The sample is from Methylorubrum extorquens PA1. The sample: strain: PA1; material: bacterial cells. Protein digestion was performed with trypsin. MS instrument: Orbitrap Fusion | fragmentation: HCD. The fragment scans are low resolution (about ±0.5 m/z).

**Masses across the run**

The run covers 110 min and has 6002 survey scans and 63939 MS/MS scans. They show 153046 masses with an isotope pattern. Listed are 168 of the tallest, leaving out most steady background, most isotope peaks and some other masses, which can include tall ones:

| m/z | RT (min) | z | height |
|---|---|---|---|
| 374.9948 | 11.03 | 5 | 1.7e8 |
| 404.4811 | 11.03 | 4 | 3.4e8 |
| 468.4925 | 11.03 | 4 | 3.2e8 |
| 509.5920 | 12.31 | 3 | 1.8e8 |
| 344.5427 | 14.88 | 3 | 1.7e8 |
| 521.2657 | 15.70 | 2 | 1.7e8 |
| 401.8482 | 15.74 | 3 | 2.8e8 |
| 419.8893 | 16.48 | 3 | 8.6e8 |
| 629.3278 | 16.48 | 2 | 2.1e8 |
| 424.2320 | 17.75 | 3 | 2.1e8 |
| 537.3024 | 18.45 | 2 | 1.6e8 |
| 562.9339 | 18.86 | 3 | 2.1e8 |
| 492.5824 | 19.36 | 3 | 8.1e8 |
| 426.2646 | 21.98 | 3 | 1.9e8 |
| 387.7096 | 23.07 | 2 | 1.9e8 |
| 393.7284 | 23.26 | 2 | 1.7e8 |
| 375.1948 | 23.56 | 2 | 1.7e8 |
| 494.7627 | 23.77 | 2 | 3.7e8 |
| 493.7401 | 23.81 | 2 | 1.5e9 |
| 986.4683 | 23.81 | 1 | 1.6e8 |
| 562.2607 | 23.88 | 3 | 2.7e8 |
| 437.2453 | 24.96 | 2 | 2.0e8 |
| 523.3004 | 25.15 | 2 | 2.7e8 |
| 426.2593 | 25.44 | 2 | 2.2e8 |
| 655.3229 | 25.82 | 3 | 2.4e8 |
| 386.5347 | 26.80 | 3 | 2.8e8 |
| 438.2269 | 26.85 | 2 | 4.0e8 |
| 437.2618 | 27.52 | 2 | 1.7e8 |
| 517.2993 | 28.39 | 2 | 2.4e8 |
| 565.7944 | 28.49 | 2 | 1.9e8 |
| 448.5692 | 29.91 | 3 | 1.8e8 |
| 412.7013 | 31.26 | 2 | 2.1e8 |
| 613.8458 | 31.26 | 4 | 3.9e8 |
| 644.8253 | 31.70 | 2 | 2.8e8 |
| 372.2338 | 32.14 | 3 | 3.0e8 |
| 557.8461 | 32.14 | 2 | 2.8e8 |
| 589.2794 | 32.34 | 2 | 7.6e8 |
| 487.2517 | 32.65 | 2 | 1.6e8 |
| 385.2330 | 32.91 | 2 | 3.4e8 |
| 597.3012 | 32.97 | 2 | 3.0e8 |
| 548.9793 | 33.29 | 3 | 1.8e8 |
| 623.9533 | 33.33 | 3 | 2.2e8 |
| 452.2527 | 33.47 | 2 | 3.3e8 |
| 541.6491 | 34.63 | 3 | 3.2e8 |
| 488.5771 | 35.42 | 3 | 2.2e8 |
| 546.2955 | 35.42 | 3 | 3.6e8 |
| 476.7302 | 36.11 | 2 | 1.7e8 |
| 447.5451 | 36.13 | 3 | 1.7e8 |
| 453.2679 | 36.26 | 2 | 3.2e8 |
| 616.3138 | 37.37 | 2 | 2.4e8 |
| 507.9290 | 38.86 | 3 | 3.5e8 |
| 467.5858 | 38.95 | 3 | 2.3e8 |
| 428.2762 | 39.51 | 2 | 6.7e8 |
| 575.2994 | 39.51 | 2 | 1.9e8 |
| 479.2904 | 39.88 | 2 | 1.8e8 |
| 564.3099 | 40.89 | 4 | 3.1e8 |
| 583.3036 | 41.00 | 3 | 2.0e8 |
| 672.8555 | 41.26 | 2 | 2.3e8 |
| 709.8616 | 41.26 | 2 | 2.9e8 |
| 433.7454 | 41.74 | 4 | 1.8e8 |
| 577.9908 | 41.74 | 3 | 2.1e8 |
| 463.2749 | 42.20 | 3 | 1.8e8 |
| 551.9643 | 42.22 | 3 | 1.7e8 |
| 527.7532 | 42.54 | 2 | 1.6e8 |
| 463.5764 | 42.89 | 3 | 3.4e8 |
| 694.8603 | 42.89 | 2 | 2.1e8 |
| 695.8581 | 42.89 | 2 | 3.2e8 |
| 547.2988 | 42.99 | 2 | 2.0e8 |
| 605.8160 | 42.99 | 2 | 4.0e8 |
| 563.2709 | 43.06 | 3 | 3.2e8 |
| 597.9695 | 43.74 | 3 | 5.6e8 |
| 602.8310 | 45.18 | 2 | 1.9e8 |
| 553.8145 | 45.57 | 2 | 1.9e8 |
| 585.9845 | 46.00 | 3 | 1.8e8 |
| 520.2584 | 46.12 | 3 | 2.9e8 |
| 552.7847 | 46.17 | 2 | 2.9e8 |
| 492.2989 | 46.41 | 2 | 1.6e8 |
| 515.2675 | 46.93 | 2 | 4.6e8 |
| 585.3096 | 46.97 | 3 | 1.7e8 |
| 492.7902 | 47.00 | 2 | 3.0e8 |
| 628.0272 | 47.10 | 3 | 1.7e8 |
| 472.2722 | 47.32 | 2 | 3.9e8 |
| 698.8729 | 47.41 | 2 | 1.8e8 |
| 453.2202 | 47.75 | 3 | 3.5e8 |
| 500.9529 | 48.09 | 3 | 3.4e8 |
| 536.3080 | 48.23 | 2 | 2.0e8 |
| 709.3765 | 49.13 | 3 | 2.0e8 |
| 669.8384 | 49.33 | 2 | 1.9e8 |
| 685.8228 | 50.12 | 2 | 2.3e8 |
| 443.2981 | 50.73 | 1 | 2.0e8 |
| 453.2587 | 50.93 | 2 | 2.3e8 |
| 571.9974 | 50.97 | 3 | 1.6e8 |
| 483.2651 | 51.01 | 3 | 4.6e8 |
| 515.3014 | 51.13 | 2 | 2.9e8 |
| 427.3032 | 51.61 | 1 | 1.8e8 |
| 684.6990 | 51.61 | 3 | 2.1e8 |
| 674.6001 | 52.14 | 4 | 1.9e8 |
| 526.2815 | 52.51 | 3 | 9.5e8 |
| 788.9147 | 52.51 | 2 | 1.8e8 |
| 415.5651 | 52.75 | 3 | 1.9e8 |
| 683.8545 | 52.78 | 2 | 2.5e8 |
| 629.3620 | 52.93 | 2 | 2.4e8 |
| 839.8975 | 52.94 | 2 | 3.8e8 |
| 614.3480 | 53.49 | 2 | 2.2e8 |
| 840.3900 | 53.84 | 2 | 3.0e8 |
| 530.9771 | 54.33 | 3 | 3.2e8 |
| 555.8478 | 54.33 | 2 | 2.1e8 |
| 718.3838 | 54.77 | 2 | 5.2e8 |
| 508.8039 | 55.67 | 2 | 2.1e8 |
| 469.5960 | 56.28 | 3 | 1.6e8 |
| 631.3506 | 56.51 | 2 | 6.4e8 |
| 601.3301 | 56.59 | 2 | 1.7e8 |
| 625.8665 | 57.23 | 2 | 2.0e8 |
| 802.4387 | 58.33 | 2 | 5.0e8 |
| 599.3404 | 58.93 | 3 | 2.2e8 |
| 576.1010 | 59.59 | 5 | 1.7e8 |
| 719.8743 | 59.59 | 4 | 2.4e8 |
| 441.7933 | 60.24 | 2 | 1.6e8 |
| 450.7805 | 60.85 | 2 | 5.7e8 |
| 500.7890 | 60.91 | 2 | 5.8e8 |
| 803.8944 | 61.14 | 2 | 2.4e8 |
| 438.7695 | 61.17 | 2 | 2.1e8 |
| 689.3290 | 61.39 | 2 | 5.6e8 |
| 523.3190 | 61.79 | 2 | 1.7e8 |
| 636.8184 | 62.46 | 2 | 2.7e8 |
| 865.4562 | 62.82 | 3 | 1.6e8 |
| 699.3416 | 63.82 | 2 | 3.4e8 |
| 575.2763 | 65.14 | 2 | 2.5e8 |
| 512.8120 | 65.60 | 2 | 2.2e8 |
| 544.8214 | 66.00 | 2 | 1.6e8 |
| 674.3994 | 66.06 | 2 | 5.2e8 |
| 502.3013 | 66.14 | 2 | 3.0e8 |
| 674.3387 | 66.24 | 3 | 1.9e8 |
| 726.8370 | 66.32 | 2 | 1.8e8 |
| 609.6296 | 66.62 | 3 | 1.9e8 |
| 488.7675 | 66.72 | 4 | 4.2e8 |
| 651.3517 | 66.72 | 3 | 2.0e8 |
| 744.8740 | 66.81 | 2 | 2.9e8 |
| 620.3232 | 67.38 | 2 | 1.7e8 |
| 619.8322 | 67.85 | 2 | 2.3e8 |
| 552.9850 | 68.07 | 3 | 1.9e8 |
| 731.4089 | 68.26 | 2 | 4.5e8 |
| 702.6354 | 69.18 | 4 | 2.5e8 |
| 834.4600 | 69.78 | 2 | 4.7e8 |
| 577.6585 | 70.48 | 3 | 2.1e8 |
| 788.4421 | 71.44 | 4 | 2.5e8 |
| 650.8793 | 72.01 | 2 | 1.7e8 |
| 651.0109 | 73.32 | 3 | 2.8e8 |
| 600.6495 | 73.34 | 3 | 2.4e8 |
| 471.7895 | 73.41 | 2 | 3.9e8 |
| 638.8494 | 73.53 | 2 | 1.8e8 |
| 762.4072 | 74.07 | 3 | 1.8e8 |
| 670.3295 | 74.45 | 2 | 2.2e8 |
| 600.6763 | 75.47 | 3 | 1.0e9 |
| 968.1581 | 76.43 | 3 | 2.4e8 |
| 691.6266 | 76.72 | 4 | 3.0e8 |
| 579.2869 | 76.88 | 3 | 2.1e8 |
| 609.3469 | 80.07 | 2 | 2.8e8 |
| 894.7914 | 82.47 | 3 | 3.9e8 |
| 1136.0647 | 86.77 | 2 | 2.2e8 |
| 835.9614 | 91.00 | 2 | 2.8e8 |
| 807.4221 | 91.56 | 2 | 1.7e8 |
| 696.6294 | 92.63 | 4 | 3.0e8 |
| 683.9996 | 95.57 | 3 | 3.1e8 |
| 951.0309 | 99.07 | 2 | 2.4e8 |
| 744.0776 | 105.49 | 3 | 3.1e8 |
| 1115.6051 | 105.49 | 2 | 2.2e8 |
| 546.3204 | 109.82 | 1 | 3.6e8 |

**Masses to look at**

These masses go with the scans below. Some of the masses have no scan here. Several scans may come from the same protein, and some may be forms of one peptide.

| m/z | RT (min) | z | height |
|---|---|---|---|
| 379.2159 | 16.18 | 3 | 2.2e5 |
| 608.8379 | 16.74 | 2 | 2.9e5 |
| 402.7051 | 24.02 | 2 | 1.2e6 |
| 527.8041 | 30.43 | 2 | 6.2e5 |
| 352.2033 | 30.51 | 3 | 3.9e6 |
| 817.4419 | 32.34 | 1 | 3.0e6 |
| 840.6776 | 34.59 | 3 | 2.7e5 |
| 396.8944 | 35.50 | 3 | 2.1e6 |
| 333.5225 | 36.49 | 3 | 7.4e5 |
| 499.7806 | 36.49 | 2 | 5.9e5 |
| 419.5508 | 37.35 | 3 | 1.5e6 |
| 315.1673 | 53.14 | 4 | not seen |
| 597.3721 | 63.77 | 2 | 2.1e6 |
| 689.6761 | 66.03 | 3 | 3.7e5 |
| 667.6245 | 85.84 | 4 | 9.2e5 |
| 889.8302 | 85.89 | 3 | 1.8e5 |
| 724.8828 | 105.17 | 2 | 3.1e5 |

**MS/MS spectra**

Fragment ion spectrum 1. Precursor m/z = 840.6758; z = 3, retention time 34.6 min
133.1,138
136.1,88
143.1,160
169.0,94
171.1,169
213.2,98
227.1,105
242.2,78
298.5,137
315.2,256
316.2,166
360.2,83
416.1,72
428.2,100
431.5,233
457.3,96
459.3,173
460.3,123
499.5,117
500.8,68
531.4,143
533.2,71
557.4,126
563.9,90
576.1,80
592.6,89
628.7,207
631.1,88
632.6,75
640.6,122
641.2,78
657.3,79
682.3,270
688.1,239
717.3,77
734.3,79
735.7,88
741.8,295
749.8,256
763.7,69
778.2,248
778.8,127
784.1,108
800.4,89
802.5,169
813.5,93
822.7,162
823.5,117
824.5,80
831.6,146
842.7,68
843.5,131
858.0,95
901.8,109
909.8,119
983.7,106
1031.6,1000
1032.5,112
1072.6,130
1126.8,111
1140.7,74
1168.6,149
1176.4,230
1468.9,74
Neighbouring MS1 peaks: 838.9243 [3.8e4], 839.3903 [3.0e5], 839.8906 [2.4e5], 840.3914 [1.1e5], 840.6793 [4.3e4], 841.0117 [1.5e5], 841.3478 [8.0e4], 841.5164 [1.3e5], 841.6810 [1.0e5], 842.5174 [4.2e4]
Potential peptides:
* AVAGC(cam)PYSC(cam)SPDSPAEAC(cam)PHC(cam)AR [confident, 99%]
Protein: Mg-protoporphyrin IX chelatase (bchI, A0AAX3W8N2, Methylorubrum extorquens)
Peak identities:
ion	m/z
immonium Y	136.1
a2	143.1
b2	171.1
b3	242.2
b5	459.3
y8++	500.8
b11++	576.1
y11++	628.7
y5	640.6
y18+++	688.1
y13++	734.3
y14++	778.2
y6	800.4
y15++	858.0
y16++	901.8
y18++	1031.6
y10	1168.6

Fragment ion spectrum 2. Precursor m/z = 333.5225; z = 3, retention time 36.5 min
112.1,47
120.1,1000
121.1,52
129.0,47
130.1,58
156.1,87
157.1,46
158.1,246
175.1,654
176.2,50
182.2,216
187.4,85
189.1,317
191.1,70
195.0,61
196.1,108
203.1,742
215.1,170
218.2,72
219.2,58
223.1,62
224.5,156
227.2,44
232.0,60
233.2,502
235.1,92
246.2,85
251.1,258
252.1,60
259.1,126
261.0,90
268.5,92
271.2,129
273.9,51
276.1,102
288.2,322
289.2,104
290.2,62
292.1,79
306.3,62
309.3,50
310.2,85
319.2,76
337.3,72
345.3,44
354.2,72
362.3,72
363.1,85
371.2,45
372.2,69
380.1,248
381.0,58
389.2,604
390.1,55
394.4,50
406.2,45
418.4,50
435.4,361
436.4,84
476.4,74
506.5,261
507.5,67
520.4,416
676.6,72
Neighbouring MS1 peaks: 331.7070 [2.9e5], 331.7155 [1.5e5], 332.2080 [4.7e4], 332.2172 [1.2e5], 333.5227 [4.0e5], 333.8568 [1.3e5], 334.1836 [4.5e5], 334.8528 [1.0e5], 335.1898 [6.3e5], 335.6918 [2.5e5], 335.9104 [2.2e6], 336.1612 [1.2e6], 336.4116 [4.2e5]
Potential peptides:
* ANHGIAFLR [fairly confident, 90%]
Protein: UDP-3-O-acyl-N-acetylglucosamine deacetylase (lpxC, A0A1S1P7W7, Methylorubrum extorquens)
Peak identities:
ion	m/z
immonium F	120.1
a2 or y1-NH3	158.1
y1	175.1
y2-NH3	271.2
y2	288.2
y5++ or y8+++	310.2
b4	380.1
b4 M+1	381.0
y3	435.4
y3 M+1	436.4
y4	506.5
y4 M+1	507.5

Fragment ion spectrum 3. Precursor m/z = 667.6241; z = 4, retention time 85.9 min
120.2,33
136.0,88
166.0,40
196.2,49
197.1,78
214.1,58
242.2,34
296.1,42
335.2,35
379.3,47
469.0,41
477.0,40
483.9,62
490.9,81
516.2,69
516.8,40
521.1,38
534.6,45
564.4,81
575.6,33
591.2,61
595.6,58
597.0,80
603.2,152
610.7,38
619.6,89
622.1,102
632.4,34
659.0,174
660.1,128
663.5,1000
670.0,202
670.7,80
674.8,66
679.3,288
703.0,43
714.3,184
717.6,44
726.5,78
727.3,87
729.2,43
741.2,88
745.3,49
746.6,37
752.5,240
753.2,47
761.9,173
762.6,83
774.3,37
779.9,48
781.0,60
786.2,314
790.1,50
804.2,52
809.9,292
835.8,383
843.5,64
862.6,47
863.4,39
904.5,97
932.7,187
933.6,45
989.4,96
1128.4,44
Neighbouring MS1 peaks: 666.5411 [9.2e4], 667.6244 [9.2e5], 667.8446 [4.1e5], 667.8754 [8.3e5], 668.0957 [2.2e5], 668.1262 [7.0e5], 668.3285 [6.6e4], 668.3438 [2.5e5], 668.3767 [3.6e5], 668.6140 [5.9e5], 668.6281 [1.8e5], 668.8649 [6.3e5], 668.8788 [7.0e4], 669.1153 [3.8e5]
Potential peptides:
* QLATNYLGHFALTGLLRPALSPSAR [confident, 99%]
Protein: SDR family oxidoreductase (KEC54_20445, A0A2N9AN09, Methylorubrum extorquens)
Peak identities:
ion	m/z
immonium F	120.2
immonium Y	136.0
a2	214.1
b2	242.2
b3-NH3	296.1
y17+++	603.2
y12++	619.6
y18+++	622.1
p-H2O++++	663.5
y13++	670.0
y20+++	714.3
y14++	726.5
y21+++	752.5
y15++	761.9
y22+++	786.2
y23+++	809.9
y16++	835.8
b8-H2O	843.5
y17++	904.5
y18++	932.7
y19++	989.4

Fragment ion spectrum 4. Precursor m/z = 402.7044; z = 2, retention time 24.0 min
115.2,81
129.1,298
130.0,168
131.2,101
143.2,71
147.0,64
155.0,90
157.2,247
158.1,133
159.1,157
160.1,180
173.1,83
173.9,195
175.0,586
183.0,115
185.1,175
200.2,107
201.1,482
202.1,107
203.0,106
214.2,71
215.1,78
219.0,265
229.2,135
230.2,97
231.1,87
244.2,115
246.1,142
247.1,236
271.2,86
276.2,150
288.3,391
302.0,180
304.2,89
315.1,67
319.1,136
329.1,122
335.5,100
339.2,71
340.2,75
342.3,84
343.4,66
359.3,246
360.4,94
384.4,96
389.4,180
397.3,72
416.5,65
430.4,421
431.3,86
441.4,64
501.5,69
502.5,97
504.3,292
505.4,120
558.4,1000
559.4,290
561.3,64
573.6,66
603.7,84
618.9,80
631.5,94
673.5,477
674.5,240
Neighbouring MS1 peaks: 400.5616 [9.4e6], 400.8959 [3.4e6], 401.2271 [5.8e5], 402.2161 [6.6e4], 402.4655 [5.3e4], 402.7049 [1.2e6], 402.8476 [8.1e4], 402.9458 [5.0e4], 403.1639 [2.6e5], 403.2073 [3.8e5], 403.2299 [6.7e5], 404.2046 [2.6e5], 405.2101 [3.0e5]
Potential peptides:
* MDGAALAR [confident, 99%]
Protein: Response regulator (KEC54_21285, A0AAX3WDY0, Methylorubrum extorquens)
Peak identities:
ion	m/z
y1-H2O	157.2
y1	175.0
a2	219.0
b2-H2O or y2-NH3	229.2
y2	246.1
b2	247.1
a3	276.2
b3	304.2
y3-NH3	342.3
y3	359.3
y4	430.4
y4 M+1	431.3
y5	501.5
y6	558.4
y7	673.5
y7 M+1	674.5

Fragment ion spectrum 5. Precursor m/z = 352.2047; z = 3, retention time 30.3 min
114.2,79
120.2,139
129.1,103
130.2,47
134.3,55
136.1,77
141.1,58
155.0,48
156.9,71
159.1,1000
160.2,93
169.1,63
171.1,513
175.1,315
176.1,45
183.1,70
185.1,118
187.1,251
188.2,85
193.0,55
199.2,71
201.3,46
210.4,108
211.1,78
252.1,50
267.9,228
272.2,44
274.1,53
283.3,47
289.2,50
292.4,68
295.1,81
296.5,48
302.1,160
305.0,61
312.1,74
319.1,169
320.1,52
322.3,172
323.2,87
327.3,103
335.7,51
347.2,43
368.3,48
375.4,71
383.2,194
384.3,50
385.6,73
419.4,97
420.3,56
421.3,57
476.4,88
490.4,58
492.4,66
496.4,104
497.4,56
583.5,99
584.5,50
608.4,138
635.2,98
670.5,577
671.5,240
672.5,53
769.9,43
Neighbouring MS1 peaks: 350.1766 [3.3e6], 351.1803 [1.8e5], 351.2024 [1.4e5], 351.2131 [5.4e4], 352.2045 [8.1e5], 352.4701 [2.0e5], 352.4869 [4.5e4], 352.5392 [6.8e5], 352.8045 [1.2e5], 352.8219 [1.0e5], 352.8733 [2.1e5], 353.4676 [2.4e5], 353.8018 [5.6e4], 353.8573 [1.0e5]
Potential peptides:
* VVSVSSLAHR [confident, 99%]
Protein: a variant or close relative of SDR family oxidoreductase (KEC54_20445, A0A2N9AN09, Methylorubrum extorquens)
Peak identities:
ion	m/z
a2	171.1
y1	175.1
b2	199.2
y5++	292.4
y3	383.2
y3 M+1	384.3
y4	496.4
y5	583.5
y5 M+1	584.5
y6	670.5
y6 M+1	671.5

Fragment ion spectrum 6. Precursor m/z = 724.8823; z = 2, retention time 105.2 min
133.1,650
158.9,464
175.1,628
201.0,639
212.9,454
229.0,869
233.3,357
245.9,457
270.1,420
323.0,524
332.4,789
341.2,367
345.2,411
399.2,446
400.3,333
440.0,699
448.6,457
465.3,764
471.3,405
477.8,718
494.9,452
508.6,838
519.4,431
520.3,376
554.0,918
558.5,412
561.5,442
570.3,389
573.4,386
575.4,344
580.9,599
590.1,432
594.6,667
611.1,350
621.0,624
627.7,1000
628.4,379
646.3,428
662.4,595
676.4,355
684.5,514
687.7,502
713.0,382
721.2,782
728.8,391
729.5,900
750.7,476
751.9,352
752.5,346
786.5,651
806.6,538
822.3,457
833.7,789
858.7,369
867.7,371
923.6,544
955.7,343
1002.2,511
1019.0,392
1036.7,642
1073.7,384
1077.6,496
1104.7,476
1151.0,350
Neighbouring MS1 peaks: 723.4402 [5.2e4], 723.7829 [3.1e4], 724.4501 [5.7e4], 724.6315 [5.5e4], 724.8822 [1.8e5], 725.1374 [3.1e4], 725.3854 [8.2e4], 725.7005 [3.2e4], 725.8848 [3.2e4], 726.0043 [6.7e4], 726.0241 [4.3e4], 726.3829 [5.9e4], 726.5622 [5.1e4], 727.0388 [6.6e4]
Potential peptides:
* MNVGILEALFADR [leaning, 65%]
* anything else [doubtful, 35%]
Protein: UDP-3-O-acyl-N-acetylglucosamine deacetylase (lpxC, A0A1S1P7W7, Methylorubrum extorquens), if the peptide is right
Peak identities:
ion	m/z
y1	175.1
b2	245.9
b3	345.2
b6	628.4
y10	1104.7

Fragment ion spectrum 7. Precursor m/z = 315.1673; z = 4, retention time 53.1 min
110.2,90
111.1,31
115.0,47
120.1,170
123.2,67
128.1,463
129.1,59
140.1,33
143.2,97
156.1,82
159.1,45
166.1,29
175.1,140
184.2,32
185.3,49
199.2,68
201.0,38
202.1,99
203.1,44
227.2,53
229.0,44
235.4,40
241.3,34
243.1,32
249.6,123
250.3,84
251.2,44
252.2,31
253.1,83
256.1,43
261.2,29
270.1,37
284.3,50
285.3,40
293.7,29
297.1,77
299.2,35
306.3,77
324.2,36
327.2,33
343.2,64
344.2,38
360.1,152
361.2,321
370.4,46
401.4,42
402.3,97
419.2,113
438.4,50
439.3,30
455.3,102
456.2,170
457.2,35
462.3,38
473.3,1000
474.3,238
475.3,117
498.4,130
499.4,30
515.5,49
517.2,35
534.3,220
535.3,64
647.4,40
Potential peptides:
* IRFDDLHWR [fairly confident, 90%]
Protein: SDR family oxidoreductase (KEC54_20445, A0A2N9AN09, Methylorubrum extorquens)
Peak identities:
ion	m/z
immonium H	110.2
immonium F	120.1
immonium W	159.1
y1	175.1
y3++	249.6
b2-NH3	253.1
b2	270.1
y2	361.2
y3	498.4
y3 M+1	499.4
b5	647.4

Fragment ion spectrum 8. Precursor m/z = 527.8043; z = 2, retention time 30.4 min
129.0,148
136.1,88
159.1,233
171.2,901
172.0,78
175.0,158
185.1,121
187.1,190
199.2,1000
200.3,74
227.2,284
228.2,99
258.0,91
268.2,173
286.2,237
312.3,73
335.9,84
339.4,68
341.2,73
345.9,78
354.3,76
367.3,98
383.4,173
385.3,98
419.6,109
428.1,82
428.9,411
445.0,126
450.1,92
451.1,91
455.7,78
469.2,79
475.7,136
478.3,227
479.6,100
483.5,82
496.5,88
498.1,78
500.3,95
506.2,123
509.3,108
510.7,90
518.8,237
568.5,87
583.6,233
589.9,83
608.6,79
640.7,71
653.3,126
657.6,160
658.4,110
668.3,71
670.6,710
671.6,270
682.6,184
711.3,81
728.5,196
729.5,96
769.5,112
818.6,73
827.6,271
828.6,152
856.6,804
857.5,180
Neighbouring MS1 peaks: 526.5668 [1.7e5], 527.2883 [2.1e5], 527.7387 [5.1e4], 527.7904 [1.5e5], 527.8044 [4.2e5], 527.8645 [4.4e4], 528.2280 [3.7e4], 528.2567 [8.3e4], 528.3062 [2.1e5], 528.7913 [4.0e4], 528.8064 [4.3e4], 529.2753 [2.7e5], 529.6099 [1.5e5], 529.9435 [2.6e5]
Same neutral mass as scan 5, at another charge and at about the same time. The peaks in common include that scan's b2, y1, y3, y4, y5 and y6.
Potential peptides:
* VVSVSSLAHR [confident, 99%]
Protein: a variant or close relative of SDR family oxidoreductase (KEC54_20445, A0A2N9AN09, Methylorubrum extorquens)
Peak identities:
ion	m/z
a2	171.2
y1	175.0
b2	199.2
b3-H2O	268.2
b3	286.2
y2	312.3
y6++	335.9
b4-H2O	367.3
y3	383.4
b4	385.3
y8++	428.9
y4-H2O or y9++	478.3
y4	496.5
p-H2O++	518.8
y5	583.6
y6	670.6
y6 M+1	671.6
y7	769.5
y8	856.6
y8 M+1	857.5

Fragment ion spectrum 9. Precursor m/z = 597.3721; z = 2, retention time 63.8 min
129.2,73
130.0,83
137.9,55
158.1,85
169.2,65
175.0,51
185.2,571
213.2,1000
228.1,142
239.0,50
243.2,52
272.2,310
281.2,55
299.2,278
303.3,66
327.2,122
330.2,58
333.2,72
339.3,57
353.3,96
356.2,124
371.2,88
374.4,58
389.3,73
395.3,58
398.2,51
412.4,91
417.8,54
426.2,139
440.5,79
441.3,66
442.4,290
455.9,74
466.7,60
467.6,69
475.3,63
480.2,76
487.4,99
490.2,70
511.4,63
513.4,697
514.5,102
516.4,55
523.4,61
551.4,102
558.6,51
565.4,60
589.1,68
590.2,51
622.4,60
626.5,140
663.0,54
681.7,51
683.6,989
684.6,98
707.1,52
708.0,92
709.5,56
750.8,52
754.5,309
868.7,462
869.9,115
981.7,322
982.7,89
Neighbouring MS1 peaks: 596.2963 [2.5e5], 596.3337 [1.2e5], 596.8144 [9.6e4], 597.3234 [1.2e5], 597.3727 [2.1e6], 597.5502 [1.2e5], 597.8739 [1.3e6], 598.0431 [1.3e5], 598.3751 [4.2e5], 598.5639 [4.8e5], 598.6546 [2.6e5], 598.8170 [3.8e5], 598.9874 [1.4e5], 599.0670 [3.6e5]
Potential peptides:
* LVLNAGIAAVPR [confident, 99%]
Protein: SDR family oxidoreductase (KEC54_20445, A0A2N9AN09, Methylorubrum extorquens)
Peak identities:
ion	m/z
a2	185.2
b2	213.2
y2	272.2
y3-H2O	353.3
y3	371.2
a4	412.4
y4	442.4
b5	511.4
y5	513.4
y5 M+1	514.5
b6-NH3	551.4
y6	626.5
b7	681.7
y7	683.6
y7 M+1	684.6
y8	754.5
y9	868.7
y9 M+1	869.9
y10	981.7
y10 M+1	982.7

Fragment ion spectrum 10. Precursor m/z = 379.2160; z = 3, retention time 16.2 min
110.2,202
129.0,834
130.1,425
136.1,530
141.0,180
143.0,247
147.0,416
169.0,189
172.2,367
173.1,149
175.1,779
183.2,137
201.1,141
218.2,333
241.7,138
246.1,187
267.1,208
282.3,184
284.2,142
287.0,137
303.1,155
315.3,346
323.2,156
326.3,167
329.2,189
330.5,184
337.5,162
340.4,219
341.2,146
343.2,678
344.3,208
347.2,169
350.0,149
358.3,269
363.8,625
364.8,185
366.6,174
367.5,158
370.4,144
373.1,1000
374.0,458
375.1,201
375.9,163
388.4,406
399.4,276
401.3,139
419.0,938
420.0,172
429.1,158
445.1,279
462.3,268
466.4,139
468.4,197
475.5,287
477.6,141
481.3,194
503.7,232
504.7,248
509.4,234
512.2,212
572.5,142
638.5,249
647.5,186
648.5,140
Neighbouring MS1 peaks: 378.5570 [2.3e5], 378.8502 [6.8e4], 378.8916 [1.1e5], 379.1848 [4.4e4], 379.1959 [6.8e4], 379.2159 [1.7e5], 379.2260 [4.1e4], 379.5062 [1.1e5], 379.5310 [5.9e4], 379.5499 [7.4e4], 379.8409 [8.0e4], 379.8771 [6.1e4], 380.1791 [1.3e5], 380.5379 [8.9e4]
Potential peptides:
* EGLSLRHPAR [fairly confident, 90%]
Protein: Mg-protoporphyrin IX chelatase (bchI, A0AAX3W8N2, Methylorubrum extorquens)
Peak identities:
ion	m/z
immonium H	110.2
b2-H2O	169.0
y3++	172.2
y1	175.1
y2	246.1
y3	343.2
y7++	419.0
y4-H2O	462.3
y8++	475.5
b9++	481.3

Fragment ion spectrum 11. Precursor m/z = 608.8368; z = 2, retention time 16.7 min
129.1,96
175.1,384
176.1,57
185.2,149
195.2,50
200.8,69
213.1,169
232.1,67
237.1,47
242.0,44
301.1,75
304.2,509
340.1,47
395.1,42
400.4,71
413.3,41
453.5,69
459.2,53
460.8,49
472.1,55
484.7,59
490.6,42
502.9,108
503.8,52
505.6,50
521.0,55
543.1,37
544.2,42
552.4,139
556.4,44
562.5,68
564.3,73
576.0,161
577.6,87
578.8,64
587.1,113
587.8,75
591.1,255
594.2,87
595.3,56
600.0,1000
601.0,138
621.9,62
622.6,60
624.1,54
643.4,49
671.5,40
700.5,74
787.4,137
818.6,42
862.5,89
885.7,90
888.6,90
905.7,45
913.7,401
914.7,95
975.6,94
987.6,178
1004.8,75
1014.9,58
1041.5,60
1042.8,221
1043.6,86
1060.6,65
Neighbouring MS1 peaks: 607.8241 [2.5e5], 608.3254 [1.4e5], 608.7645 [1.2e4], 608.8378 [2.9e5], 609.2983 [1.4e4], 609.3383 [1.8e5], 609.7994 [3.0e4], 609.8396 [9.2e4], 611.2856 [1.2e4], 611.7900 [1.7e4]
Potential peptides:
* LVVTSGAREER [confident, 99%]
Protein: Response regulator (KEC54_21285, A0AAX3WDY0, Methylorubrum extorquens)
Peak identities:
ion	m/z
y1	175.1
a2	185.2
b2-H2O	195.2
b2	213.1
y2	304.2
b4	413.3
y8++	453.5
y9++	502.9
y10++	552.4
p-H2O++	600.0
y5-NH3	643.4
y7-NH3	787.4
y8-NH3	888.6
b9	913.7
b9 M+1	914.7
y9-NH3	987.6
b10	1042.8
b10 M+1	1043.6

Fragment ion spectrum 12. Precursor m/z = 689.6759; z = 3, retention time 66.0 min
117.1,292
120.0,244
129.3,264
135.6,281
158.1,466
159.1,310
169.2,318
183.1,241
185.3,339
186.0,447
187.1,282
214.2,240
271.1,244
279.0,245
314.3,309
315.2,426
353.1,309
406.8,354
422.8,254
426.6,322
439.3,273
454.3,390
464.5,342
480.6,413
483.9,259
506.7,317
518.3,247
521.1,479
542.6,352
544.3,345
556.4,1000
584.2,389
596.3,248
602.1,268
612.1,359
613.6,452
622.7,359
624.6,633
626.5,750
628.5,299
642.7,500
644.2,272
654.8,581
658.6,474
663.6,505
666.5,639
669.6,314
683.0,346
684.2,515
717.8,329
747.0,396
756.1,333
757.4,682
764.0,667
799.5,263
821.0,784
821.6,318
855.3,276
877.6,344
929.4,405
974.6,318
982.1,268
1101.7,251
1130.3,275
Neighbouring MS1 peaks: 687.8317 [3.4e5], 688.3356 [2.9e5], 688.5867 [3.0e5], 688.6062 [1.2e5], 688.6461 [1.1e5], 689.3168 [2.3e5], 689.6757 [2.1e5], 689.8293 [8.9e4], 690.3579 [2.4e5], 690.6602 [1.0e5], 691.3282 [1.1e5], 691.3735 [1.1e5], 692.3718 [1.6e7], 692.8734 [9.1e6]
Potential peptides: no peptide assigned

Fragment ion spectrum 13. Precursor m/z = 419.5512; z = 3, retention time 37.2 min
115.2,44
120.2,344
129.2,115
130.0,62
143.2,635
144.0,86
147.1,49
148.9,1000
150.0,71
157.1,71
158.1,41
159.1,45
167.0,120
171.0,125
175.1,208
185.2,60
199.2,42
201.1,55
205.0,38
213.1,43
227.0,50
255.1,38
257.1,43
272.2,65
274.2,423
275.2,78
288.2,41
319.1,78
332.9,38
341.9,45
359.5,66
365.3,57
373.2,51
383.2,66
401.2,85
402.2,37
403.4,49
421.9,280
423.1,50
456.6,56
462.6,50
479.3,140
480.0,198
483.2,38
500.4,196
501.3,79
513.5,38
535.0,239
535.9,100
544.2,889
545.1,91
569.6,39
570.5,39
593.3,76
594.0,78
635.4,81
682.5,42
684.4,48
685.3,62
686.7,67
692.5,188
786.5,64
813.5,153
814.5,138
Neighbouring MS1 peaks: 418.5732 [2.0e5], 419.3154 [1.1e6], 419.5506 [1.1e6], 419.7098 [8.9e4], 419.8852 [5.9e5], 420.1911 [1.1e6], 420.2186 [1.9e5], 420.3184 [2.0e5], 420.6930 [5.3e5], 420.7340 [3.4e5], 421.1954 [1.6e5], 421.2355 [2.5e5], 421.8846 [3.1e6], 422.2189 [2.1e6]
Potential peptides:
* AVEDRWPEVR [confident, 99%]
Protein: Response regulator (KEC54_21285, A0AAX3WDY0, Methylorubrum extorquens)
Peak identities:
ion	m/z
a2	143.2
immonium W	159.1
b2	171.0
y1	175.1
a3	272.2
y2	274.2
y6++	421.9
y7++	479.3
y4	500.4
y4 M+1	501.3
y8-H2O++	535.0
y8++	544.2
y9++	593.3

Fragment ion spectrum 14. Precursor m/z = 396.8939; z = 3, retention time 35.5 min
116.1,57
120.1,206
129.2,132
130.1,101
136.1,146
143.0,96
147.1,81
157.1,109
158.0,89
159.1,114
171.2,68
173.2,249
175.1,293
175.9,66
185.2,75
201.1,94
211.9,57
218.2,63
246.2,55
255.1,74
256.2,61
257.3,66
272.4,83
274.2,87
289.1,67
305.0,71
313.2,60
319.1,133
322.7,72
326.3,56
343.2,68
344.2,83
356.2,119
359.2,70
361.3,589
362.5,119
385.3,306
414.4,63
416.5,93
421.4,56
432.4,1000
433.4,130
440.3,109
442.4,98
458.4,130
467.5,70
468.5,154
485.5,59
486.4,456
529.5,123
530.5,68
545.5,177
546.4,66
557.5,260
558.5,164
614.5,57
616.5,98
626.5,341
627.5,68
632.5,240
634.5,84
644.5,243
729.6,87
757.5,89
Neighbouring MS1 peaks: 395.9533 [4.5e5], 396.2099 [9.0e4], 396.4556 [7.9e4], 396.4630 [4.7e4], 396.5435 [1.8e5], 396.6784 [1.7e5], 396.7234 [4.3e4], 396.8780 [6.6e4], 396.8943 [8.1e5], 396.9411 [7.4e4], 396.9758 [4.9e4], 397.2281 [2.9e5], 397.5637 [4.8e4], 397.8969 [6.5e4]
Potential peptides:
* RIDTASLASVR [confident, 99%]
Protein: SDR family oxidoreductase (KEC54_20445, A0A2N9AN09, Methylorubrum extorquens)
Peak identities:
ion	m/z
y2-NH3	257.3
y2	274.2
y3	361.3
b3	385.3
y4-H2O	414.4
y4	432.4
y4 M+1	433.4
b9++ or a4	458.4
b4-H2O	468.5
b4	486.4
y5	545.5
y5 M+1	546.4
b5	557.5
y6-H2O	614.5
y6	632.5
b6	644.5
b7	757.5

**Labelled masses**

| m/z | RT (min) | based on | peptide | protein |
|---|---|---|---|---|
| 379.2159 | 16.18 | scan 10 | EGLSLRHPAR | bchI |
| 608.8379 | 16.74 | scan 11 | LVVTSGAREER | Response regulator (A0AAX3WDY0) |
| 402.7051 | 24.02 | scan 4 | MDGAALAR | Response regulator (A0AAX3WDY0) |
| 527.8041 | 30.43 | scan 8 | VVSVSSLAHR | a variant or close relative of SDR family oxidoreductase (A0A2N9AN09) |
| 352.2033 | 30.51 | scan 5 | VVSVSSLAHR | a variant or close relative of SDR family oxidoreductase (A0A2N9AN09) |
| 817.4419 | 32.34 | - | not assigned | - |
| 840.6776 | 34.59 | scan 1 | AVAGC(cam)PYSC(cam)SPDSPAEAC(cam)PHC(cam)AR | bchI |
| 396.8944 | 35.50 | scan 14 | RIDTASLASVR | SDR family oxidoreductase (A0A2N9AN09) |
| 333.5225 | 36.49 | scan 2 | ANHGIAFLR | lpxC |
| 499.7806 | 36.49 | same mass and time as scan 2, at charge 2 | ANHGIAFLR | lpxC |
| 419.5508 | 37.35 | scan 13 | AVEDRWPEVR | Response regulator (A0AAX3WDY0) |
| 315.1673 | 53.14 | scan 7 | IRFDDLHWR | SDR family oxidoreductase (A0A2N9AN09) |
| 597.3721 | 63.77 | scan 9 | LVLNAGIAAVPR | SDR family oxidoreductase (A0A2N9AN09) |
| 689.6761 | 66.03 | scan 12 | not assigned | - |
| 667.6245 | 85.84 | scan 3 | QLATNYLGHFALTGLLRPALSPSAR | SDR family oxidoreductase (A0A2N9AN09) |
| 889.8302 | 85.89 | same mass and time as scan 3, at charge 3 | QLATNYLGHFALTGLLRPALSPSAR | SDR family oxidoreductase (A0A2N9AN09) |
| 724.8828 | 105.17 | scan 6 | MNVGILEALFADR (uncertain) | lpxC, if the peptide is right |

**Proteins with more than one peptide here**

- Scans 1 and 10: 2 peptides of Mg-protoporphyrin IX chelatase (bchI, A0AAX3W8N2, Methylorubrum extorquens). These scans cover residues 57-79 and 163-172 of its 337 residues.
- Scans 3, 5, 7, 8, 9 and 14: 5 peptides of SDR family oxidoreductase (KEC54_20445, A0A2N9AN09, Methylorubrum extorquens) or of its close relatives.
- Scans 4, 11 and 13: 3 peptides of Response regulator (KEC54_21285, A0AAX3WDY0, Methylorubrum extorquens). These scans cover residues 67-95 of its 129 residues.